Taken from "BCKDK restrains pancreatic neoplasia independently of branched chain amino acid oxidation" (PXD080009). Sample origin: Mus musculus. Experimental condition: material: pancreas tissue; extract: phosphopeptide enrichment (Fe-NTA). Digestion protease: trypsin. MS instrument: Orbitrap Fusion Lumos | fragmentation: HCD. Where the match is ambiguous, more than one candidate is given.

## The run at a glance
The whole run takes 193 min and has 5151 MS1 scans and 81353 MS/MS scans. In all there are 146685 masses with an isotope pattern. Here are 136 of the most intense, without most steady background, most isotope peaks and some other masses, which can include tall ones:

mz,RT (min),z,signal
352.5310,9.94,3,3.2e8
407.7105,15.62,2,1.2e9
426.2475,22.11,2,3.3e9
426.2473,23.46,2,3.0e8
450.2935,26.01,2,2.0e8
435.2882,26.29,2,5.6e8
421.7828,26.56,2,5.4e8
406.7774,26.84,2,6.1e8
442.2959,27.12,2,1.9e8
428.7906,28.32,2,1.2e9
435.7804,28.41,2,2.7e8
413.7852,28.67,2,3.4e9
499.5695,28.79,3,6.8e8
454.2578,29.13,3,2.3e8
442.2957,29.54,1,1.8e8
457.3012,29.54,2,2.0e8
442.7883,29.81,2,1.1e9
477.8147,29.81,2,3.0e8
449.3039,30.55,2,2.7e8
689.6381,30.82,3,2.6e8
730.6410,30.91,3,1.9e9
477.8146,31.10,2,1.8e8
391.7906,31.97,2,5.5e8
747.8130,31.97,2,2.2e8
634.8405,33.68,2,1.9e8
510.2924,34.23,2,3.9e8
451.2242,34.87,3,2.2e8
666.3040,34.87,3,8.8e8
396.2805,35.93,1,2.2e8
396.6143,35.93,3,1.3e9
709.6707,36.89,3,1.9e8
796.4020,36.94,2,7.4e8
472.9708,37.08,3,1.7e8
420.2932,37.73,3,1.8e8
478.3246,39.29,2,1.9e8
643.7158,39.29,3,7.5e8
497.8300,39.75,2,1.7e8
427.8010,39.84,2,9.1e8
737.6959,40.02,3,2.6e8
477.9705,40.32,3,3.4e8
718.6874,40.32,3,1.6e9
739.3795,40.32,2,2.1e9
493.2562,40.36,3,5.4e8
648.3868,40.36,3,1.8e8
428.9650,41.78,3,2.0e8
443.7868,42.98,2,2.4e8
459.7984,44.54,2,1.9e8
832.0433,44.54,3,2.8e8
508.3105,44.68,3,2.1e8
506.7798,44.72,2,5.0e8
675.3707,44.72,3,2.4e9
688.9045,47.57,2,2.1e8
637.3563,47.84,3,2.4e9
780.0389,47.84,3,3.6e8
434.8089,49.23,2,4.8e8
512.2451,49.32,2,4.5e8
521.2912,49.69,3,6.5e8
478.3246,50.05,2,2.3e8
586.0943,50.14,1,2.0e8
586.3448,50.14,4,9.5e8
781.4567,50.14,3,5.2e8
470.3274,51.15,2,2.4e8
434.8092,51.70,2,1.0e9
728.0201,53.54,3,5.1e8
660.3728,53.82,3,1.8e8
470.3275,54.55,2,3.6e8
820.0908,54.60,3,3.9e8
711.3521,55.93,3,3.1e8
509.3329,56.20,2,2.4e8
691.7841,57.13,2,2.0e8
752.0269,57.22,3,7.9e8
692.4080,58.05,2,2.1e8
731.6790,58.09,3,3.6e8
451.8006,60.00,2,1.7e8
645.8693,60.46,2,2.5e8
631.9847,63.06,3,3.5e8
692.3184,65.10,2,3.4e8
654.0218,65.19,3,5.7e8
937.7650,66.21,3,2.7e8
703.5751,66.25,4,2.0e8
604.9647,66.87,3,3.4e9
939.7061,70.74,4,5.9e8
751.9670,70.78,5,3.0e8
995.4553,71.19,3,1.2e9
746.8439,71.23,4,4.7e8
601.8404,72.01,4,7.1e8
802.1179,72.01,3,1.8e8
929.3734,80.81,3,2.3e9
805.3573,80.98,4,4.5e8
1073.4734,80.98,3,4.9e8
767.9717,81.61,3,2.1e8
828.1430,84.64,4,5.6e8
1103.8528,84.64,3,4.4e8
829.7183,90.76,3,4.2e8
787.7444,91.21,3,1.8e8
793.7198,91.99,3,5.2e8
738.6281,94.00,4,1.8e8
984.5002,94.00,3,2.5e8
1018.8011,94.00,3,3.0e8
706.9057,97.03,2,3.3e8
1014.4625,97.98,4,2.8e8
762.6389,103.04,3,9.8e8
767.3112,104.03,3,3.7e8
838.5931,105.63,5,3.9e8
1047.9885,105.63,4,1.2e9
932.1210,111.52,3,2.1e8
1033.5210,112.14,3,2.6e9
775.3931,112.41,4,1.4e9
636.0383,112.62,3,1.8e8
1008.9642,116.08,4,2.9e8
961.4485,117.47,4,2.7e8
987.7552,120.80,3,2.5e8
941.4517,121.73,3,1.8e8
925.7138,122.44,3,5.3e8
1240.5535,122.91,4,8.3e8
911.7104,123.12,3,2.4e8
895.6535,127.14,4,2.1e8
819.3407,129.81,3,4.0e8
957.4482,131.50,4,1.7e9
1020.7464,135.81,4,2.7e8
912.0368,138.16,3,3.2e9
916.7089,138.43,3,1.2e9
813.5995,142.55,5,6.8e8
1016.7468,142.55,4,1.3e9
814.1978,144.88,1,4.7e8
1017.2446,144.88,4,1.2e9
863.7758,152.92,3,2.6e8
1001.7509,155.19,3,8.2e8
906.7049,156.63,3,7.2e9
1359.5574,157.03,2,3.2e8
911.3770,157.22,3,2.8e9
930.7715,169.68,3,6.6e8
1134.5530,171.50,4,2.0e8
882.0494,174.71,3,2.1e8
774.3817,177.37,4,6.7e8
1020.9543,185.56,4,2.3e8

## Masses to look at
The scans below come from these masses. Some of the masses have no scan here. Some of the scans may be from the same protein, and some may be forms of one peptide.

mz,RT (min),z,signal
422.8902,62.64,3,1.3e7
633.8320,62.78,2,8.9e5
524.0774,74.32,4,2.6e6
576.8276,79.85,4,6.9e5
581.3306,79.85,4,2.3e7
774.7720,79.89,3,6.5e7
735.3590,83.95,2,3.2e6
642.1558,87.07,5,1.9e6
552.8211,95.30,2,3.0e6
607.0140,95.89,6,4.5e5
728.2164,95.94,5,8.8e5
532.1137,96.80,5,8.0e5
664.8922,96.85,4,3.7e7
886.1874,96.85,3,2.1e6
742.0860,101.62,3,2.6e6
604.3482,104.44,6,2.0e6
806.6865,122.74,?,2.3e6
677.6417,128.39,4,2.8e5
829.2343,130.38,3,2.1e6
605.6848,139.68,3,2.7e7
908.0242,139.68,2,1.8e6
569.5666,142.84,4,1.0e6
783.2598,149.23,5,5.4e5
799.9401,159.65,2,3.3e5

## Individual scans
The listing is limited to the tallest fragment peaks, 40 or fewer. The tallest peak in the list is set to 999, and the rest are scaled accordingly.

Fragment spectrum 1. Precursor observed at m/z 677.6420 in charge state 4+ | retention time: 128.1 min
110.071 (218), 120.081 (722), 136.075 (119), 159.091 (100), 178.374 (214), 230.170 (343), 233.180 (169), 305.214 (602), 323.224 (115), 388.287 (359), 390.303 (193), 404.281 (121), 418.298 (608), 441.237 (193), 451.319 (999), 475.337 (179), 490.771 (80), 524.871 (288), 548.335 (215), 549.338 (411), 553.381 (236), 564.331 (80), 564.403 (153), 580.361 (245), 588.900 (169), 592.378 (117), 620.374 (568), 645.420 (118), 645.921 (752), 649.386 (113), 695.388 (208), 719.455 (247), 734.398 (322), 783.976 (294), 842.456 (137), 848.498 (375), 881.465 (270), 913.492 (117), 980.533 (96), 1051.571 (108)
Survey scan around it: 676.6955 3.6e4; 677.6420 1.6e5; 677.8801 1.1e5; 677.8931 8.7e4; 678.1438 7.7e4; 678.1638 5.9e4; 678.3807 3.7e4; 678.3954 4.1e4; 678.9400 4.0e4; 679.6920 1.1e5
Peptide call: [+304.2071]-K[+304.2071]VLVGANFEEVAFDEK[+304.2071]
Est. probability: 99%
From: Protein disulfide-isomerase (P4hb, P09103)
Ion assignments: y1 (451.32), b7++ (645.92), immonium F (120.08), cleaved tag (305.21), b10++ (848.50), b9++ (783.98), b4++ (524.87), b8++ (719.46), y2 (580.36), b5++ (553.38), y3 (695.39), b3++ (475.34), b6++ (588.90), y4 (842.46), y5 (913.49)

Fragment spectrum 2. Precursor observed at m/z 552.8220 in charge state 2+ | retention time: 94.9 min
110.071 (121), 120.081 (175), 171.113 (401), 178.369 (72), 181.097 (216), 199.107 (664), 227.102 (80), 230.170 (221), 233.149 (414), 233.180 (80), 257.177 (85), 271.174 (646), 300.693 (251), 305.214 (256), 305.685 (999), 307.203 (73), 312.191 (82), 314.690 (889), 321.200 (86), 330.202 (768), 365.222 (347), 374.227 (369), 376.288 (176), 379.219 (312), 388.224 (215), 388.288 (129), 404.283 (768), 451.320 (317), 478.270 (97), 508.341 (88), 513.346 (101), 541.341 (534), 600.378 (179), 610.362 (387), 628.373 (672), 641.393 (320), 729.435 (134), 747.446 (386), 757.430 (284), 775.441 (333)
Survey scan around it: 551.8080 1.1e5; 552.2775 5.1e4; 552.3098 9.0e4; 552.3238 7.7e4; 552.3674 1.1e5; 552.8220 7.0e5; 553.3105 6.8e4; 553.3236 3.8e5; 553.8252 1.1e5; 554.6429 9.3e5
Peptide call: [+304.2071]-VHSFPTL
Est. probability: 98%
From: Protein disulfide-isomerase (P4hb, P09103)
Ion assignments: b1 (404.28), y3 (330.20), b3 (628.37), int PT (199.11), b2 (541.34), y2 (233.15), int PT-CO (171.11), b3-H2O (610.36), a4 (747.45), b4 (775.44), b4-H2O++ (379.22), b4-H2O (757.43), cleaved tag (305.21), int PT-H2O (181.10), b4++ (388.22), a3 (600.38), a1 (376.29), immonium F (120.08), immonium H (110.07), a2 (513.35), b6-H2O++ (478.27), y3-H2O (312.19)

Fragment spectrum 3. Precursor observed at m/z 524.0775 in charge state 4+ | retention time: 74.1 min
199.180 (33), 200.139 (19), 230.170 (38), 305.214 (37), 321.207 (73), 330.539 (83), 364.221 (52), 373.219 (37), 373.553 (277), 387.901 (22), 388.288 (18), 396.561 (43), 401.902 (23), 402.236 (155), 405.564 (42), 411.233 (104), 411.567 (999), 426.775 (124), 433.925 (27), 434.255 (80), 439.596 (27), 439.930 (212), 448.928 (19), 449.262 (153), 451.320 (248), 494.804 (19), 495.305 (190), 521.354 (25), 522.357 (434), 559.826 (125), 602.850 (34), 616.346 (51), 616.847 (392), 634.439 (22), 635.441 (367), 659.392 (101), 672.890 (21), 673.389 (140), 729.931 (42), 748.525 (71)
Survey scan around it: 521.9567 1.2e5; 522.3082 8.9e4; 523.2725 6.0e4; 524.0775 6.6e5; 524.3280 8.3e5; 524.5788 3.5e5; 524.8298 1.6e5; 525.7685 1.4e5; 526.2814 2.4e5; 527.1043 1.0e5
Peptide call: [+304.2071]-K[+304.2071]DHENIIIAK[+304.2071]
Est. probability: 99%
From: Protein disulfide-isomerase (P4hb, P09103)
Ion assignments: b5+++ (411.57), y2 (522.36), b5++ (616.85), y3 (635.44), b4+++ (373.55), y1 (451.32), b3++ (495.31), b6+++ (449.26), b6++ (673.39), b4++ (559.83), b2++ (426.78), b3+++ (330.54), y4 (748.53), b7++ (729.93), cleaved tag (305.21)

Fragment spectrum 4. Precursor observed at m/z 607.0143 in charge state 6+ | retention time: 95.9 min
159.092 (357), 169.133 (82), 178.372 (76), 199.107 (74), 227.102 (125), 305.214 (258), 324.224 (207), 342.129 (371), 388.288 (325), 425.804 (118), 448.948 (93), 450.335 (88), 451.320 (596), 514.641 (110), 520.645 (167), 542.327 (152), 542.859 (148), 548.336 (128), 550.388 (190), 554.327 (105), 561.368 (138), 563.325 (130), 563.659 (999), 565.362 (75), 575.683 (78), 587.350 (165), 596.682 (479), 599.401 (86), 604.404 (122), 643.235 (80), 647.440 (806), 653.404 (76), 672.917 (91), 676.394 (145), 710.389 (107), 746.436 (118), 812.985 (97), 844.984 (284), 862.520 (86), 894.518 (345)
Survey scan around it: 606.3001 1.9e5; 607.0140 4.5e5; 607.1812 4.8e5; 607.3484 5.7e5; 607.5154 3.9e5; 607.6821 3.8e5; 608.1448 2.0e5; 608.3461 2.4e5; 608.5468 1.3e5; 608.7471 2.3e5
Peptide call: [+304.2071]-IK[+304.2071]PHLM[+15.9949]SQEVPEDWDK[+304.2071]QPVK[+304.2071]
Est. probability: 99%
From: Protein disulfide-isomerase (P4hb, P09103)
Ion assignments: b9+++ (563.66), y3 (647.44), y1 (451.32), b10+++ (596.68), int PED (342.13), immonium W (159.09), b10++ (894.52), b9++ (844.98), cleaved tag (305.21), y3++ (324.22), y2 (550.39), b8+++ (520.65), b4++ (542.86), int DK[+304.2071]Q (676.39), int K[+304.2071]Q (561.37), int DK[+304.2071] (548.34), int PE (227.10), y5++ (604.40), b2++ (425.80), y7-NH3++ (746.44), b13+++ (710.39), b6+++ (448.95), b6++ (672.92), b5++ (599.40), int PEDWD (643.24), y6-NH3++ (653.40), int PE-CO (199.11)

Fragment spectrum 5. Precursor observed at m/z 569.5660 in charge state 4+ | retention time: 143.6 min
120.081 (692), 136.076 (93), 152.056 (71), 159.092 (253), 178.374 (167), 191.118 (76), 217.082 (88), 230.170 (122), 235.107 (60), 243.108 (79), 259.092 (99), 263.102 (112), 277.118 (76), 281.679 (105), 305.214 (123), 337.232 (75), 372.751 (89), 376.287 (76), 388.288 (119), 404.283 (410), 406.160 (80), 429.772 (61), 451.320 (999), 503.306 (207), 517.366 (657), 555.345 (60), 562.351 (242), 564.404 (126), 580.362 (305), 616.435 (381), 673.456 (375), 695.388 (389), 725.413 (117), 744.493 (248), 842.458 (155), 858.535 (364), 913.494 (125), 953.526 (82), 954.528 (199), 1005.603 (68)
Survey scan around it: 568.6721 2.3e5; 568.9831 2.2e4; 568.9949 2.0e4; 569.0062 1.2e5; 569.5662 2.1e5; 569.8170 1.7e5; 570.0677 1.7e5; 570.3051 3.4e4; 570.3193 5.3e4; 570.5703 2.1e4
Relative to scan 1, this peptide measures about 432.30 Da lighter. Recurring here: that scan's y1, y2, y3, y4 and y5.
Peptide call: [+304.2071]-VLVGANFEEVAFDEK[+304.2071]
Est. probability: 99%
From: Protein disulfide-isomerase (P4hb, P09103)
Ion assignments: y1 (451.32), immonium F (120.08), b2 (517.37), b1 (404.28), y3 (695.39), b3 (616.44), b4 (673.46), b6 (858.54), y2 (580.36), b5 (744.49), y2-H2O (562.35), y4 (842.46), y5 (913.49), cleaved tag (305.21), int FD (263.10), y2-H2O++ (281.68), int EE (259.09), int FEE (406.16), int GAN (243.11), a1 (376.29), int FE (277.12), b7 (1005.60), int FD-CO (235.11)

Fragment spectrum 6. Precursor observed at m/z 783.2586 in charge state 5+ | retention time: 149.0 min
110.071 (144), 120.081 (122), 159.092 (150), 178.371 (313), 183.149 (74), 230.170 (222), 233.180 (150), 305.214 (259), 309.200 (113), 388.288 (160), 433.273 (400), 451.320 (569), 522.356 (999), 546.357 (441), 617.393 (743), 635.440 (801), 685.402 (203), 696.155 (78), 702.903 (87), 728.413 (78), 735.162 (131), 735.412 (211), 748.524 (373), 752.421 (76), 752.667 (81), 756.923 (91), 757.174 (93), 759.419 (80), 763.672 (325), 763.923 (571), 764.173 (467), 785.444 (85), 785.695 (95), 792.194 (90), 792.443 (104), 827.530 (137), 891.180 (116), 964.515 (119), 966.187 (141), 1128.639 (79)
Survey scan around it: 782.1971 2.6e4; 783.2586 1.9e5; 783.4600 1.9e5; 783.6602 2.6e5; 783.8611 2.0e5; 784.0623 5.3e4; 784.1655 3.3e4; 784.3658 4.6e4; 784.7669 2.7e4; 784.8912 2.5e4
Relative to scan 3, this peptide measures about 1818.98 Da heavier. Recurring here: scan 3's y1, y2, y3 and y4.
Peptide call: [+304.2071]-QLAPIWDK[+304.2071]LGETYK[+304.2071]DHENIIIAK[+304.2071]
Est. probability: 90%
From: Protein disulfide-isomerase (P4hb, P09103)
Ion assignments: y2 (522.36), y3 (635.44), b3 (617.39), y1 (451.32), b2 (546.36), b1 (433.27), y4 (748.52), cleaved tag (305.21), immonium W (159.09), immonium H (110.07), b5 (827.53), b15+++ (891.18), b7 (1128.64)

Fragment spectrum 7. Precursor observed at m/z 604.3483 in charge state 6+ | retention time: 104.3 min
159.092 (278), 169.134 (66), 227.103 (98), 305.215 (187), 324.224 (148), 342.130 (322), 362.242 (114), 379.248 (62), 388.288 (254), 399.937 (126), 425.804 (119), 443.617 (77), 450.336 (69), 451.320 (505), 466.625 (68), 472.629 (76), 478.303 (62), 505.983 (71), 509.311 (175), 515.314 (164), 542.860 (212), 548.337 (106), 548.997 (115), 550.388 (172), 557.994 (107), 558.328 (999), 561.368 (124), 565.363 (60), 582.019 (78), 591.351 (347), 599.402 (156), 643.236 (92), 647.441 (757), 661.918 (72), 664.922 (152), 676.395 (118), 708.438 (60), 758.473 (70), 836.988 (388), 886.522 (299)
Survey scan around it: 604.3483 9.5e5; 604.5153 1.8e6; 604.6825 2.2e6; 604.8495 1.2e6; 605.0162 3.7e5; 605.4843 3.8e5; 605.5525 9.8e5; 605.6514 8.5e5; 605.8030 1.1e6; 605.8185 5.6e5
Against scan 4, this peptide measures about 16.00 Da lighter. Shared peaks include scan 4's b2++, b4++, b5++, y1, y2, y3 and y3++. Shifted by that mass, divided by the ion's charge: that scan's b6++ to 664.92, b6+++ to 443.62, b8+++ to 515.31, b9++ to 836.99, b9+++ to 558.33.
Peptide call: [+304.2071]-IK[+304.2071]PHLMSQEVPEDWDK[+304.2071]QPVK[+304.2071]
Est. probability: 99%
From: Protein disulfide-isomerase (P4hb, P09103)
Ion assignments: b9+++ (558.33), y3 (647.44), y1 (451.32), b9++ (836.99), b10+++ (591.35), int PED (342.13), b10++ (886.52), immonium W (159.09), b4++ (542.86), cleaved tag (305.22), y2 (550.39), b8+++ (515.31), b5++ (599.40), b6++ (664.92), y3++ (324.22), b5+++ (399.94), int K[+304.2071]Q (561.37), b2++ (425.80), int DK[+304.2071]Q (676.40), b4+++ (362.24), int DK[+304.2071] (548.34), int PE (227.10), int PEDWD (643.24), b6+++ (443.62), b7+++ (472.63), y6++ (661.92), y4-NH3 (758.47), b7++ (708.44)

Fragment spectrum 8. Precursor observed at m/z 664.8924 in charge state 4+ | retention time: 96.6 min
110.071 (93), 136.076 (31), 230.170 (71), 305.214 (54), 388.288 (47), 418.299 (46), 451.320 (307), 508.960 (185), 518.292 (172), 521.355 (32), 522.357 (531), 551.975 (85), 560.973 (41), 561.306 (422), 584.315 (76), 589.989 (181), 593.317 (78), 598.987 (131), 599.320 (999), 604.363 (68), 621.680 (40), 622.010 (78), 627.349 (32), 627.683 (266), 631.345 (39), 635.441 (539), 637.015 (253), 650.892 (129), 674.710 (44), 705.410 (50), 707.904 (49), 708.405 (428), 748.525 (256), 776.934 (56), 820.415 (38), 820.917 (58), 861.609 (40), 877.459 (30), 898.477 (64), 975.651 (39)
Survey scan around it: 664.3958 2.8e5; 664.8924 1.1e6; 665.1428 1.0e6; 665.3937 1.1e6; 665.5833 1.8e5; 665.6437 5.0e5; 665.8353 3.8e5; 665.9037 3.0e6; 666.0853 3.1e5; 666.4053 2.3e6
Against scan 3, this peptide measures about 563.26 Da heavier. Recurring here: that scan's y1, y2, y3 and y4. Shifted by that mass, divided by the ion's charge: that scan's b2++ to 708.41 (b7++ here), b3++ to 776.93 (b8++ here), b3+++ to 518.29 (b8+++ here), b4+++ to 561.31 (b9+++ here), b5++ to 898.48 (b10++ here).
Peptide call: [+304.2071]-LGETYK[+304.2071]DHENIIIAK[+304.2071]
Est. probability: 99%
From: Protein disulfide-isomerase (P4hb, P09103)
Ion assignments: b10+++ (599.32), y3 (635.44), y2 (522.36), b7++ (708.41), b9+++ (561.31), y1 (451.32), y4 (748.53), b11+++ (637.02), b8+++ (518.29), b6++ (650.89), immonium H (110.07), b3 (604.36), b10++ (898.48), b8++ (776.93), cleaved tag (305.21), b4 (705.41), b1 (418.30), b12+++ (674.71), y5 (861.61), y6 (975.65), immonium Y (136.08)

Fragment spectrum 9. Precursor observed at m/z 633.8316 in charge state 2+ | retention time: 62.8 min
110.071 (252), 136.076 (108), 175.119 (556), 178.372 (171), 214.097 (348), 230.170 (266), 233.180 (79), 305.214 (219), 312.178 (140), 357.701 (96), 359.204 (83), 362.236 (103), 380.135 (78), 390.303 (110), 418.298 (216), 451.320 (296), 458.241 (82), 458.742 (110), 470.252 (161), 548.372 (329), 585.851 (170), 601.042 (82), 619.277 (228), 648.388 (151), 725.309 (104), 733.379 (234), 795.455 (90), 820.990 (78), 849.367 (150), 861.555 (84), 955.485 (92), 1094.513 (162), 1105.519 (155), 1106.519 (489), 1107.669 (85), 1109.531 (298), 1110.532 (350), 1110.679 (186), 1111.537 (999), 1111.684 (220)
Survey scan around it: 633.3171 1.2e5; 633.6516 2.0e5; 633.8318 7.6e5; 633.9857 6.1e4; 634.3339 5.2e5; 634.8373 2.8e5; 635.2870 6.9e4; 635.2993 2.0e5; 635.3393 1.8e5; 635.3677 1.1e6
Peptide call: [+304.2071]-ITEFC[+57.0215]HR
Est. probability: 99%
From: Protein disulfide-isomerase (P4hb, P09103)
Ion assignments: y1 (175.12), immonium H (110.07), y4 (619.28), cleaved tag (305.21), b1 (418.30), b3 (648.39), y6 (849.37), y2 (312.18), a1 (390.30), b5 (955.49), b4 (795.46)

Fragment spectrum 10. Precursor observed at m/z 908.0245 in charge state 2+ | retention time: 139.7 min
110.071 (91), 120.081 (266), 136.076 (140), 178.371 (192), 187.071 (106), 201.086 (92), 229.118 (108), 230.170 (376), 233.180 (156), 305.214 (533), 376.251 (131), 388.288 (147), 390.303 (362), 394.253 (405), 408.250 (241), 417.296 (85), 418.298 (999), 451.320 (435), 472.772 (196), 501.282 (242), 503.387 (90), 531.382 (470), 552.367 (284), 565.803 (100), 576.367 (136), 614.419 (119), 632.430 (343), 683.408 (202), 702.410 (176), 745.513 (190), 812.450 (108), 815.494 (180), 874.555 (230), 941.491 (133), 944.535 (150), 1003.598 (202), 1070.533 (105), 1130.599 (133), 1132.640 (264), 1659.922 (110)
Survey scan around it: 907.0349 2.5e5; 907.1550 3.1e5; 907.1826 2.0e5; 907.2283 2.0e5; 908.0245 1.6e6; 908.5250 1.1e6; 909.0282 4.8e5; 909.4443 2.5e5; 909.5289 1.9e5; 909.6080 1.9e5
Peptide call: [+304.2071]-LITLEEEMTK[+304.2071]
Est. probability: 99%
From: Protein disulfide-isomerase (P4hb, P09103)
Ion assignments: b1 (418.30), cleaved tag (305.21), b2 (531.38), y1 (451.32), a1 (390.30), b3 (632.43), y2 (552.37), b7 (1132.64), b5 (874.56), y3 (683.41), b6 (1003.60), b4 (745.51), y5 (941.49), b3-H2O (614.42), y4 (812.45), y6 (1070.53), a2 (503.39)

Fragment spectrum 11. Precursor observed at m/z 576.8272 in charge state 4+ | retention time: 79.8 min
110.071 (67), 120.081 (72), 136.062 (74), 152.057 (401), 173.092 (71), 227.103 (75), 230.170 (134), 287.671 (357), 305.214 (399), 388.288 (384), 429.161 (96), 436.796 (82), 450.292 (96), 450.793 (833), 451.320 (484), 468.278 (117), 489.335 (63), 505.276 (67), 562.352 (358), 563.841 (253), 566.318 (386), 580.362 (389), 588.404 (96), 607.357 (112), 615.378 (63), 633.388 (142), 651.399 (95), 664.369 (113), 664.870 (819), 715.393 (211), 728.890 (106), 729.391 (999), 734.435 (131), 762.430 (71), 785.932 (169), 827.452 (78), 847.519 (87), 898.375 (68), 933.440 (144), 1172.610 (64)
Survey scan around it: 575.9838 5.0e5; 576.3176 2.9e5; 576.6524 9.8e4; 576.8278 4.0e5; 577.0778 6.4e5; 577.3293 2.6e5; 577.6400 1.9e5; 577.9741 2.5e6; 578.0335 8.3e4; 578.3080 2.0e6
Peptide call: not identified

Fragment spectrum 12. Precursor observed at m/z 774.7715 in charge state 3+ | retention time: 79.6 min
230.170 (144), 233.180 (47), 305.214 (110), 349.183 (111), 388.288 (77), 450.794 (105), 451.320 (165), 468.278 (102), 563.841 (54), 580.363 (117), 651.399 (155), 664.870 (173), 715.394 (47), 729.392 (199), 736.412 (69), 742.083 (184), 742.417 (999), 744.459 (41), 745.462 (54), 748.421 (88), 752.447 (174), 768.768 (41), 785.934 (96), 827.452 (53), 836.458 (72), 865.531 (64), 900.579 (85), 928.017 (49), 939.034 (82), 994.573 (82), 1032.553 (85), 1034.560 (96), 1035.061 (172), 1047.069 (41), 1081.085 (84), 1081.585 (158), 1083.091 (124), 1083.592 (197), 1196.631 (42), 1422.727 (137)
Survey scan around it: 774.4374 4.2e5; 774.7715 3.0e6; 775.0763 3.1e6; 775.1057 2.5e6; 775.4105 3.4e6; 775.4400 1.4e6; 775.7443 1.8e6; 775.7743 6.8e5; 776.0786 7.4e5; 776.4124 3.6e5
Peptide call: [+304.2071]-YK[+304.2071]PESDELTAEK[+304.2071]
Est. probability: 99%
From: Protein disulfide-isomerase (P4hb, P09103)
Ion assignments: b7++ (729.39), y4 (752.45), b6++ (664.87), y1 (451.32), y3 (651.40), y10 (1422.73), y2 (580.36), cleaved tag (305.21), b2++ (450.79), b1 (468.28), b8++ (785.93), b2 (900.58), y6 (994.57), b9++ (836.46), y5 (865.53), b4++ (563.84), b9-H2O++ (827.45), y11++ (928.02), y8 (1196.63), precursor-H2O+++ (768.77)

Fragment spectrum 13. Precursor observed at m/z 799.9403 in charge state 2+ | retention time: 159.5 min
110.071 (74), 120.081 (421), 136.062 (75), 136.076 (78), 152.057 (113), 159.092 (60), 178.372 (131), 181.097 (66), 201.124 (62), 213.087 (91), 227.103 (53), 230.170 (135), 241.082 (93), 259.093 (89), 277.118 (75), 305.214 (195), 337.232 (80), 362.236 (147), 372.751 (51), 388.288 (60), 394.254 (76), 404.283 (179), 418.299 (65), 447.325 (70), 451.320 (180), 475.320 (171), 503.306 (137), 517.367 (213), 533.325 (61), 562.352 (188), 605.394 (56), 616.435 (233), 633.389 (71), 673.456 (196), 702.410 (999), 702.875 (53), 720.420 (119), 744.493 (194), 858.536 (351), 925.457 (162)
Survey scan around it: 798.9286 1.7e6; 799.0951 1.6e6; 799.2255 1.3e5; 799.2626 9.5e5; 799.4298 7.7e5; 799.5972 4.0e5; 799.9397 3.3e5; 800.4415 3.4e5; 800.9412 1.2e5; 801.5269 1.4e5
Compared with scan 5, the neutral mass is about 676.37 Da lighter. Recurring here: that scan's b1, b2, b3, b4, b5 and b6.
Peptide call: [+304.2071]-VLVGANFEEVAF
Est. probability: 99%
From: Protein disulfide-isomerase (P4hb, P09103)
Ion assignments: immonium F (120.08), b6 (858.54), b3 (616.44), b2 (517.37), b4 (673.46), cleaved tag (305.21), b5 (744.49), b1 (404.28)

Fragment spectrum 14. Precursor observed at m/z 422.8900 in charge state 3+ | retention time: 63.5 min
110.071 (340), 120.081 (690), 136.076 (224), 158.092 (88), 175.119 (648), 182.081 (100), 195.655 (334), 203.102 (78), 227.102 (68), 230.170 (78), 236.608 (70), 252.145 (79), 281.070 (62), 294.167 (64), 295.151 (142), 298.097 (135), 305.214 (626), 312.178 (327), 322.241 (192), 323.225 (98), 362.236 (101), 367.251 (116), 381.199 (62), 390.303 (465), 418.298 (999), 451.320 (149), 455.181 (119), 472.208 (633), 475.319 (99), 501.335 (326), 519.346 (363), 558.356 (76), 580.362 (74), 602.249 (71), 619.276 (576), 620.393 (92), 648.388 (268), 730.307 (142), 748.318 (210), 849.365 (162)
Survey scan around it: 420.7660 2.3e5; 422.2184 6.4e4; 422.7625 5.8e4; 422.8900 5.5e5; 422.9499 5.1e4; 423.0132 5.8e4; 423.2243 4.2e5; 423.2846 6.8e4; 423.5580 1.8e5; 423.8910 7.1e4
The same neutral mass as scan 9, at another charge. Shared peaks include scan 9's b1, b3, y1, y2, y4 and y6.
Peptide call: [+304.2071]-ITEFC[+57.0215]HR
Est. probability: 99%
From: Protein disulfide-isomerase (P4hb, P09103)
Ion assignments: b1 (418.30), immonium F (120.08), y1 (175.12), y3 (472.21), cleaved tag (305.21), y4 (619.28), a1 (390.30), b2 (519.35), immonium H (110.07), y2 (312.18), b2-H2O (501.34), b3 (648.39), y5 (748.32), y6 (849.37), y2-NH3 (295.15), y5-H2O (730.31), int C[+57.0215]H (298.10), y3-NH3 (455.18), a3 (620.39), y1-NH3 (158.09), y4-NH3 (602.25), y3++ (236.61), y2-H2O (294.17)

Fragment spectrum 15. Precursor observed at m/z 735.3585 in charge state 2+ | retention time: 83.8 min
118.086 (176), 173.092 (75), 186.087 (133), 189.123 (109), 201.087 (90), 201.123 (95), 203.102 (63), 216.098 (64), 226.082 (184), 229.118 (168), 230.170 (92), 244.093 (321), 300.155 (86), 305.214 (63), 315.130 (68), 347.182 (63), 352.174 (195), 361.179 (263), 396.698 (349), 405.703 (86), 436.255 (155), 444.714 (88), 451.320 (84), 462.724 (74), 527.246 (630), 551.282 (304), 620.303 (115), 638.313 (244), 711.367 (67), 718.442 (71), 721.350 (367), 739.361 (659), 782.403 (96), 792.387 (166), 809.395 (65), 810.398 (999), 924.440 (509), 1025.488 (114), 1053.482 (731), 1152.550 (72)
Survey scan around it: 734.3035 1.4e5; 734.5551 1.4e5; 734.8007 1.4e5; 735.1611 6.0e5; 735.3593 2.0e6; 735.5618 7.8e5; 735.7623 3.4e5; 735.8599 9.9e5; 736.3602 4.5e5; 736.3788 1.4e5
Peptide call: [+304.2071]-MDSTANEVEAV
Est. probability: 99%
From: Protein disulfide-isomerase (P4hb, P09103)
Ion assignments: b5 (810.40), b7 (1053.48), b4 (739.36), b6 (924.44), b4-H2O (721.35), int NE (244.09), b2 (551.28), b3 (638.31), int NE-H2O (226.08), y1 (118.09), int EV (229.12), b5-H2O (792.39), b1 (436.26), int AN (186.09), b3-H2O (620.30), a7 (1025.49), y2 (189.12), a5 (782.40), int EV-CO (201.12), int EA (201.09), y3-H2O (300.16), int TA (173.09), b8 (1152.55), int ANE (315.13), a4 (711.37), int NE-CO (216.10), cleaved tag (305.21)

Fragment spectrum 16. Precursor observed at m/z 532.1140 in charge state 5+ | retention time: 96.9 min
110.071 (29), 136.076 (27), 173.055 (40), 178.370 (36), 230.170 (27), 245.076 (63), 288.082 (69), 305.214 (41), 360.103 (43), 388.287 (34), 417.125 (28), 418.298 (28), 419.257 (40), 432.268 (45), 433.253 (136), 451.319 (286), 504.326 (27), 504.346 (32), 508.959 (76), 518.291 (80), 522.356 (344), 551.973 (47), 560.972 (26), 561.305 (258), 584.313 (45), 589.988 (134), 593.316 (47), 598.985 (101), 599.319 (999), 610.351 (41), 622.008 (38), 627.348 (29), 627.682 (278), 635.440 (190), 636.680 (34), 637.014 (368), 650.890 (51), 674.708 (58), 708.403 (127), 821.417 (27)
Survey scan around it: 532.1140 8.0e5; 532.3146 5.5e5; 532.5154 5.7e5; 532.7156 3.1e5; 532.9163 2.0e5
Same neutral mass as scan 8, at another charge and at about the same time. Recurring here: that scan's b8+++, b9+++, b10+++, b11+++, b12+++, y1, y2 and y3.
Peptide call: [+304.2071]-LGETYK[+304.2071]DHENIIIAK[+304.2071]
Est. probability: 99%
From: Protein disulfide-isomerase (P4hb, P09103)
Ion assignments: b10+++ (599.32), b11+++ (637.01), y2 (522.36), y1 (451.32), b9+++ (561.31), y3 (635.44), b7++ (708.40), b8+++ (518.29), b12+++ (674.71), b6++ (650.89), cleaved tag (305.21), y2-H2O (504.35), immonium H (110.07), b1 (418.30), immonium Y (136.08)

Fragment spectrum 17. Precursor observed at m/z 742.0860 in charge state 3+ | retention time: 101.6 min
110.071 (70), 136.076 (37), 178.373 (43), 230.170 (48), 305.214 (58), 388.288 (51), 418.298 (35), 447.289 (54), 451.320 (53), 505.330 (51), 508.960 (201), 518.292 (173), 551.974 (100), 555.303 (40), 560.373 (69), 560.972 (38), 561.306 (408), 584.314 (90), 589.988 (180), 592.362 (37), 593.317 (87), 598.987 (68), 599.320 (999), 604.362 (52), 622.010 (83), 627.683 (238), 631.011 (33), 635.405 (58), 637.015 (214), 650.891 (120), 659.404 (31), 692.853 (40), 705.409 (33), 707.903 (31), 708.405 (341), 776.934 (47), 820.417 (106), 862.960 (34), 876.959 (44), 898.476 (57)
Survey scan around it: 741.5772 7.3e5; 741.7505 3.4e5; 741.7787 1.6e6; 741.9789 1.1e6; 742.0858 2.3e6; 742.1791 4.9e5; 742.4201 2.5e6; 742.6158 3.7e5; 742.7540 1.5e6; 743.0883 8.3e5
Compared with scan 16, the neutral mass is about 432.30 Da lighter. Recurring here: scan 16's b1, b6++ and b7++.
Peptide call: [+304.2071]-LGETYK[+304.2071]DHENIIIA
Est. probability: 99%
From: Protein disulfide-isomerase (P4hb, P09103)
Ion assignments: b7++ (708.41), b6++ (650.89), immonium H (110.07), cleaved tag (305.21), b10++ (898.48), b3 (604.36), b8++ (776.93), immonium Y (136.08), b1 (418.30), b4 (705.41)

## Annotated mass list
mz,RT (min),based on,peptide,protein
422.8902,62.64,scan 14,[+304.2071]-ITEFC[+57.0215]HR,P4hb
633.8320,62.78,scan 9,[+304.2071]-ITEFC[+57.0215]HR,P4hb
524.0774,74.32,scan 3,[+304.2071]-K[+304.2071]DHENIIIAK[+304.2071],P4hb
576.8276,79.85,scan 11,unassigned,-
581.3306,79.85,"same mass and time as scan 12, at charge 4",[+304.2071]-YK[+304.2071]PESDELTAEK[+304.2071],P4hb
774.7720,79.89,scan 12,[+304.2071]-YK[+304.2071]PESDELTAEK[+304.2071],P4hb
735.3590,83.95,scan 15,[+304.2071]-MDSTANEVEAV,P4hb
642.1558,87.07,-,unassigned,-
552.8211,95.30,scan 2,[+304.2071]-VHSFPTL,P4hb
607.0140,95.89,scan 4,[+304.2071]-IK[+304.2071]PHLM[+15.9949]SQEVPEDWDK[+304.2071]QPVK[+304.2071],P4hb
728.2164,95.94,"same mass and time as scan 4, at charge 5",[+304.2071]-IK[+304.2071]PHLM[+15.9949]SQEVPEDWDK[+304.2071]QPVK[+304.2071],P4hb
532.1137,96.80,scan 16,[+304.2071]-LGETYK[+304.2071]DHENIIIAK[+304.2071],P4hb
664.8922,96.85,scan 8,[+304.2071]-LGETYK[+304.2071]DHENIIIAK[+304.2071],P4hb
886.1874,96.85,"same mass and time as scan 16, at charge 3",[+304.2071]-LGETYK[+304.2071]DHENIIIAK[+304.2071],P4hb
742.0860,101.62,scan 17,[+304.2071]-LGETYK[+304.2071]DHENIIIA,P4hb
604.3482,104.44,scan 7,[+304.2071]-IK[+304.2071]PHLMSQEVPEDWDK[+304.2071]QPVK[+304.2071],P4hb
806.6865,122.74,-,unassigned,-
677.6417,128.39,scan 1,[+304.2071]-K[+304.2071]VLVGANFEEVAFDEK[+304.2071],P4hb
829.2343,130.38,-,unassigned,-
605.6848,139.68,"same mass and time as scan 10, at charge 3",[+304.2071]-LITLEEEMTK[+304.2071],P4hb
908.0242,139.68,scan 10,[+304.2071]-LITLEEEMTK[+304.2071],P4hb
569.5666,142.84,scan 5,[+304.2071]-VLVGANFEEVAFDEK[+304.2071],P4hb
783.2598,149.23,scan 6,[+304.2071]-QLAPIWDK[+304.2071]LGETYK[+304.2071]DHENIIIAK[+304.2071],P4hb
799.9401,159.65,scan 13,[+304.2071]-VLVGANFEEVAF,P4hb

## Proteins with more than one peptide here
- Scans 1, 2, 3, 4, 5, 6, 7, 8, 9, 10, 12, 13, 14, 15, 16 and 17: 13 peptides of Protein disulfide-isomerase (P4hb, P09103). These scans cover residues 319-347, 353-387, 404-437 and 439-445 of its 509 residues.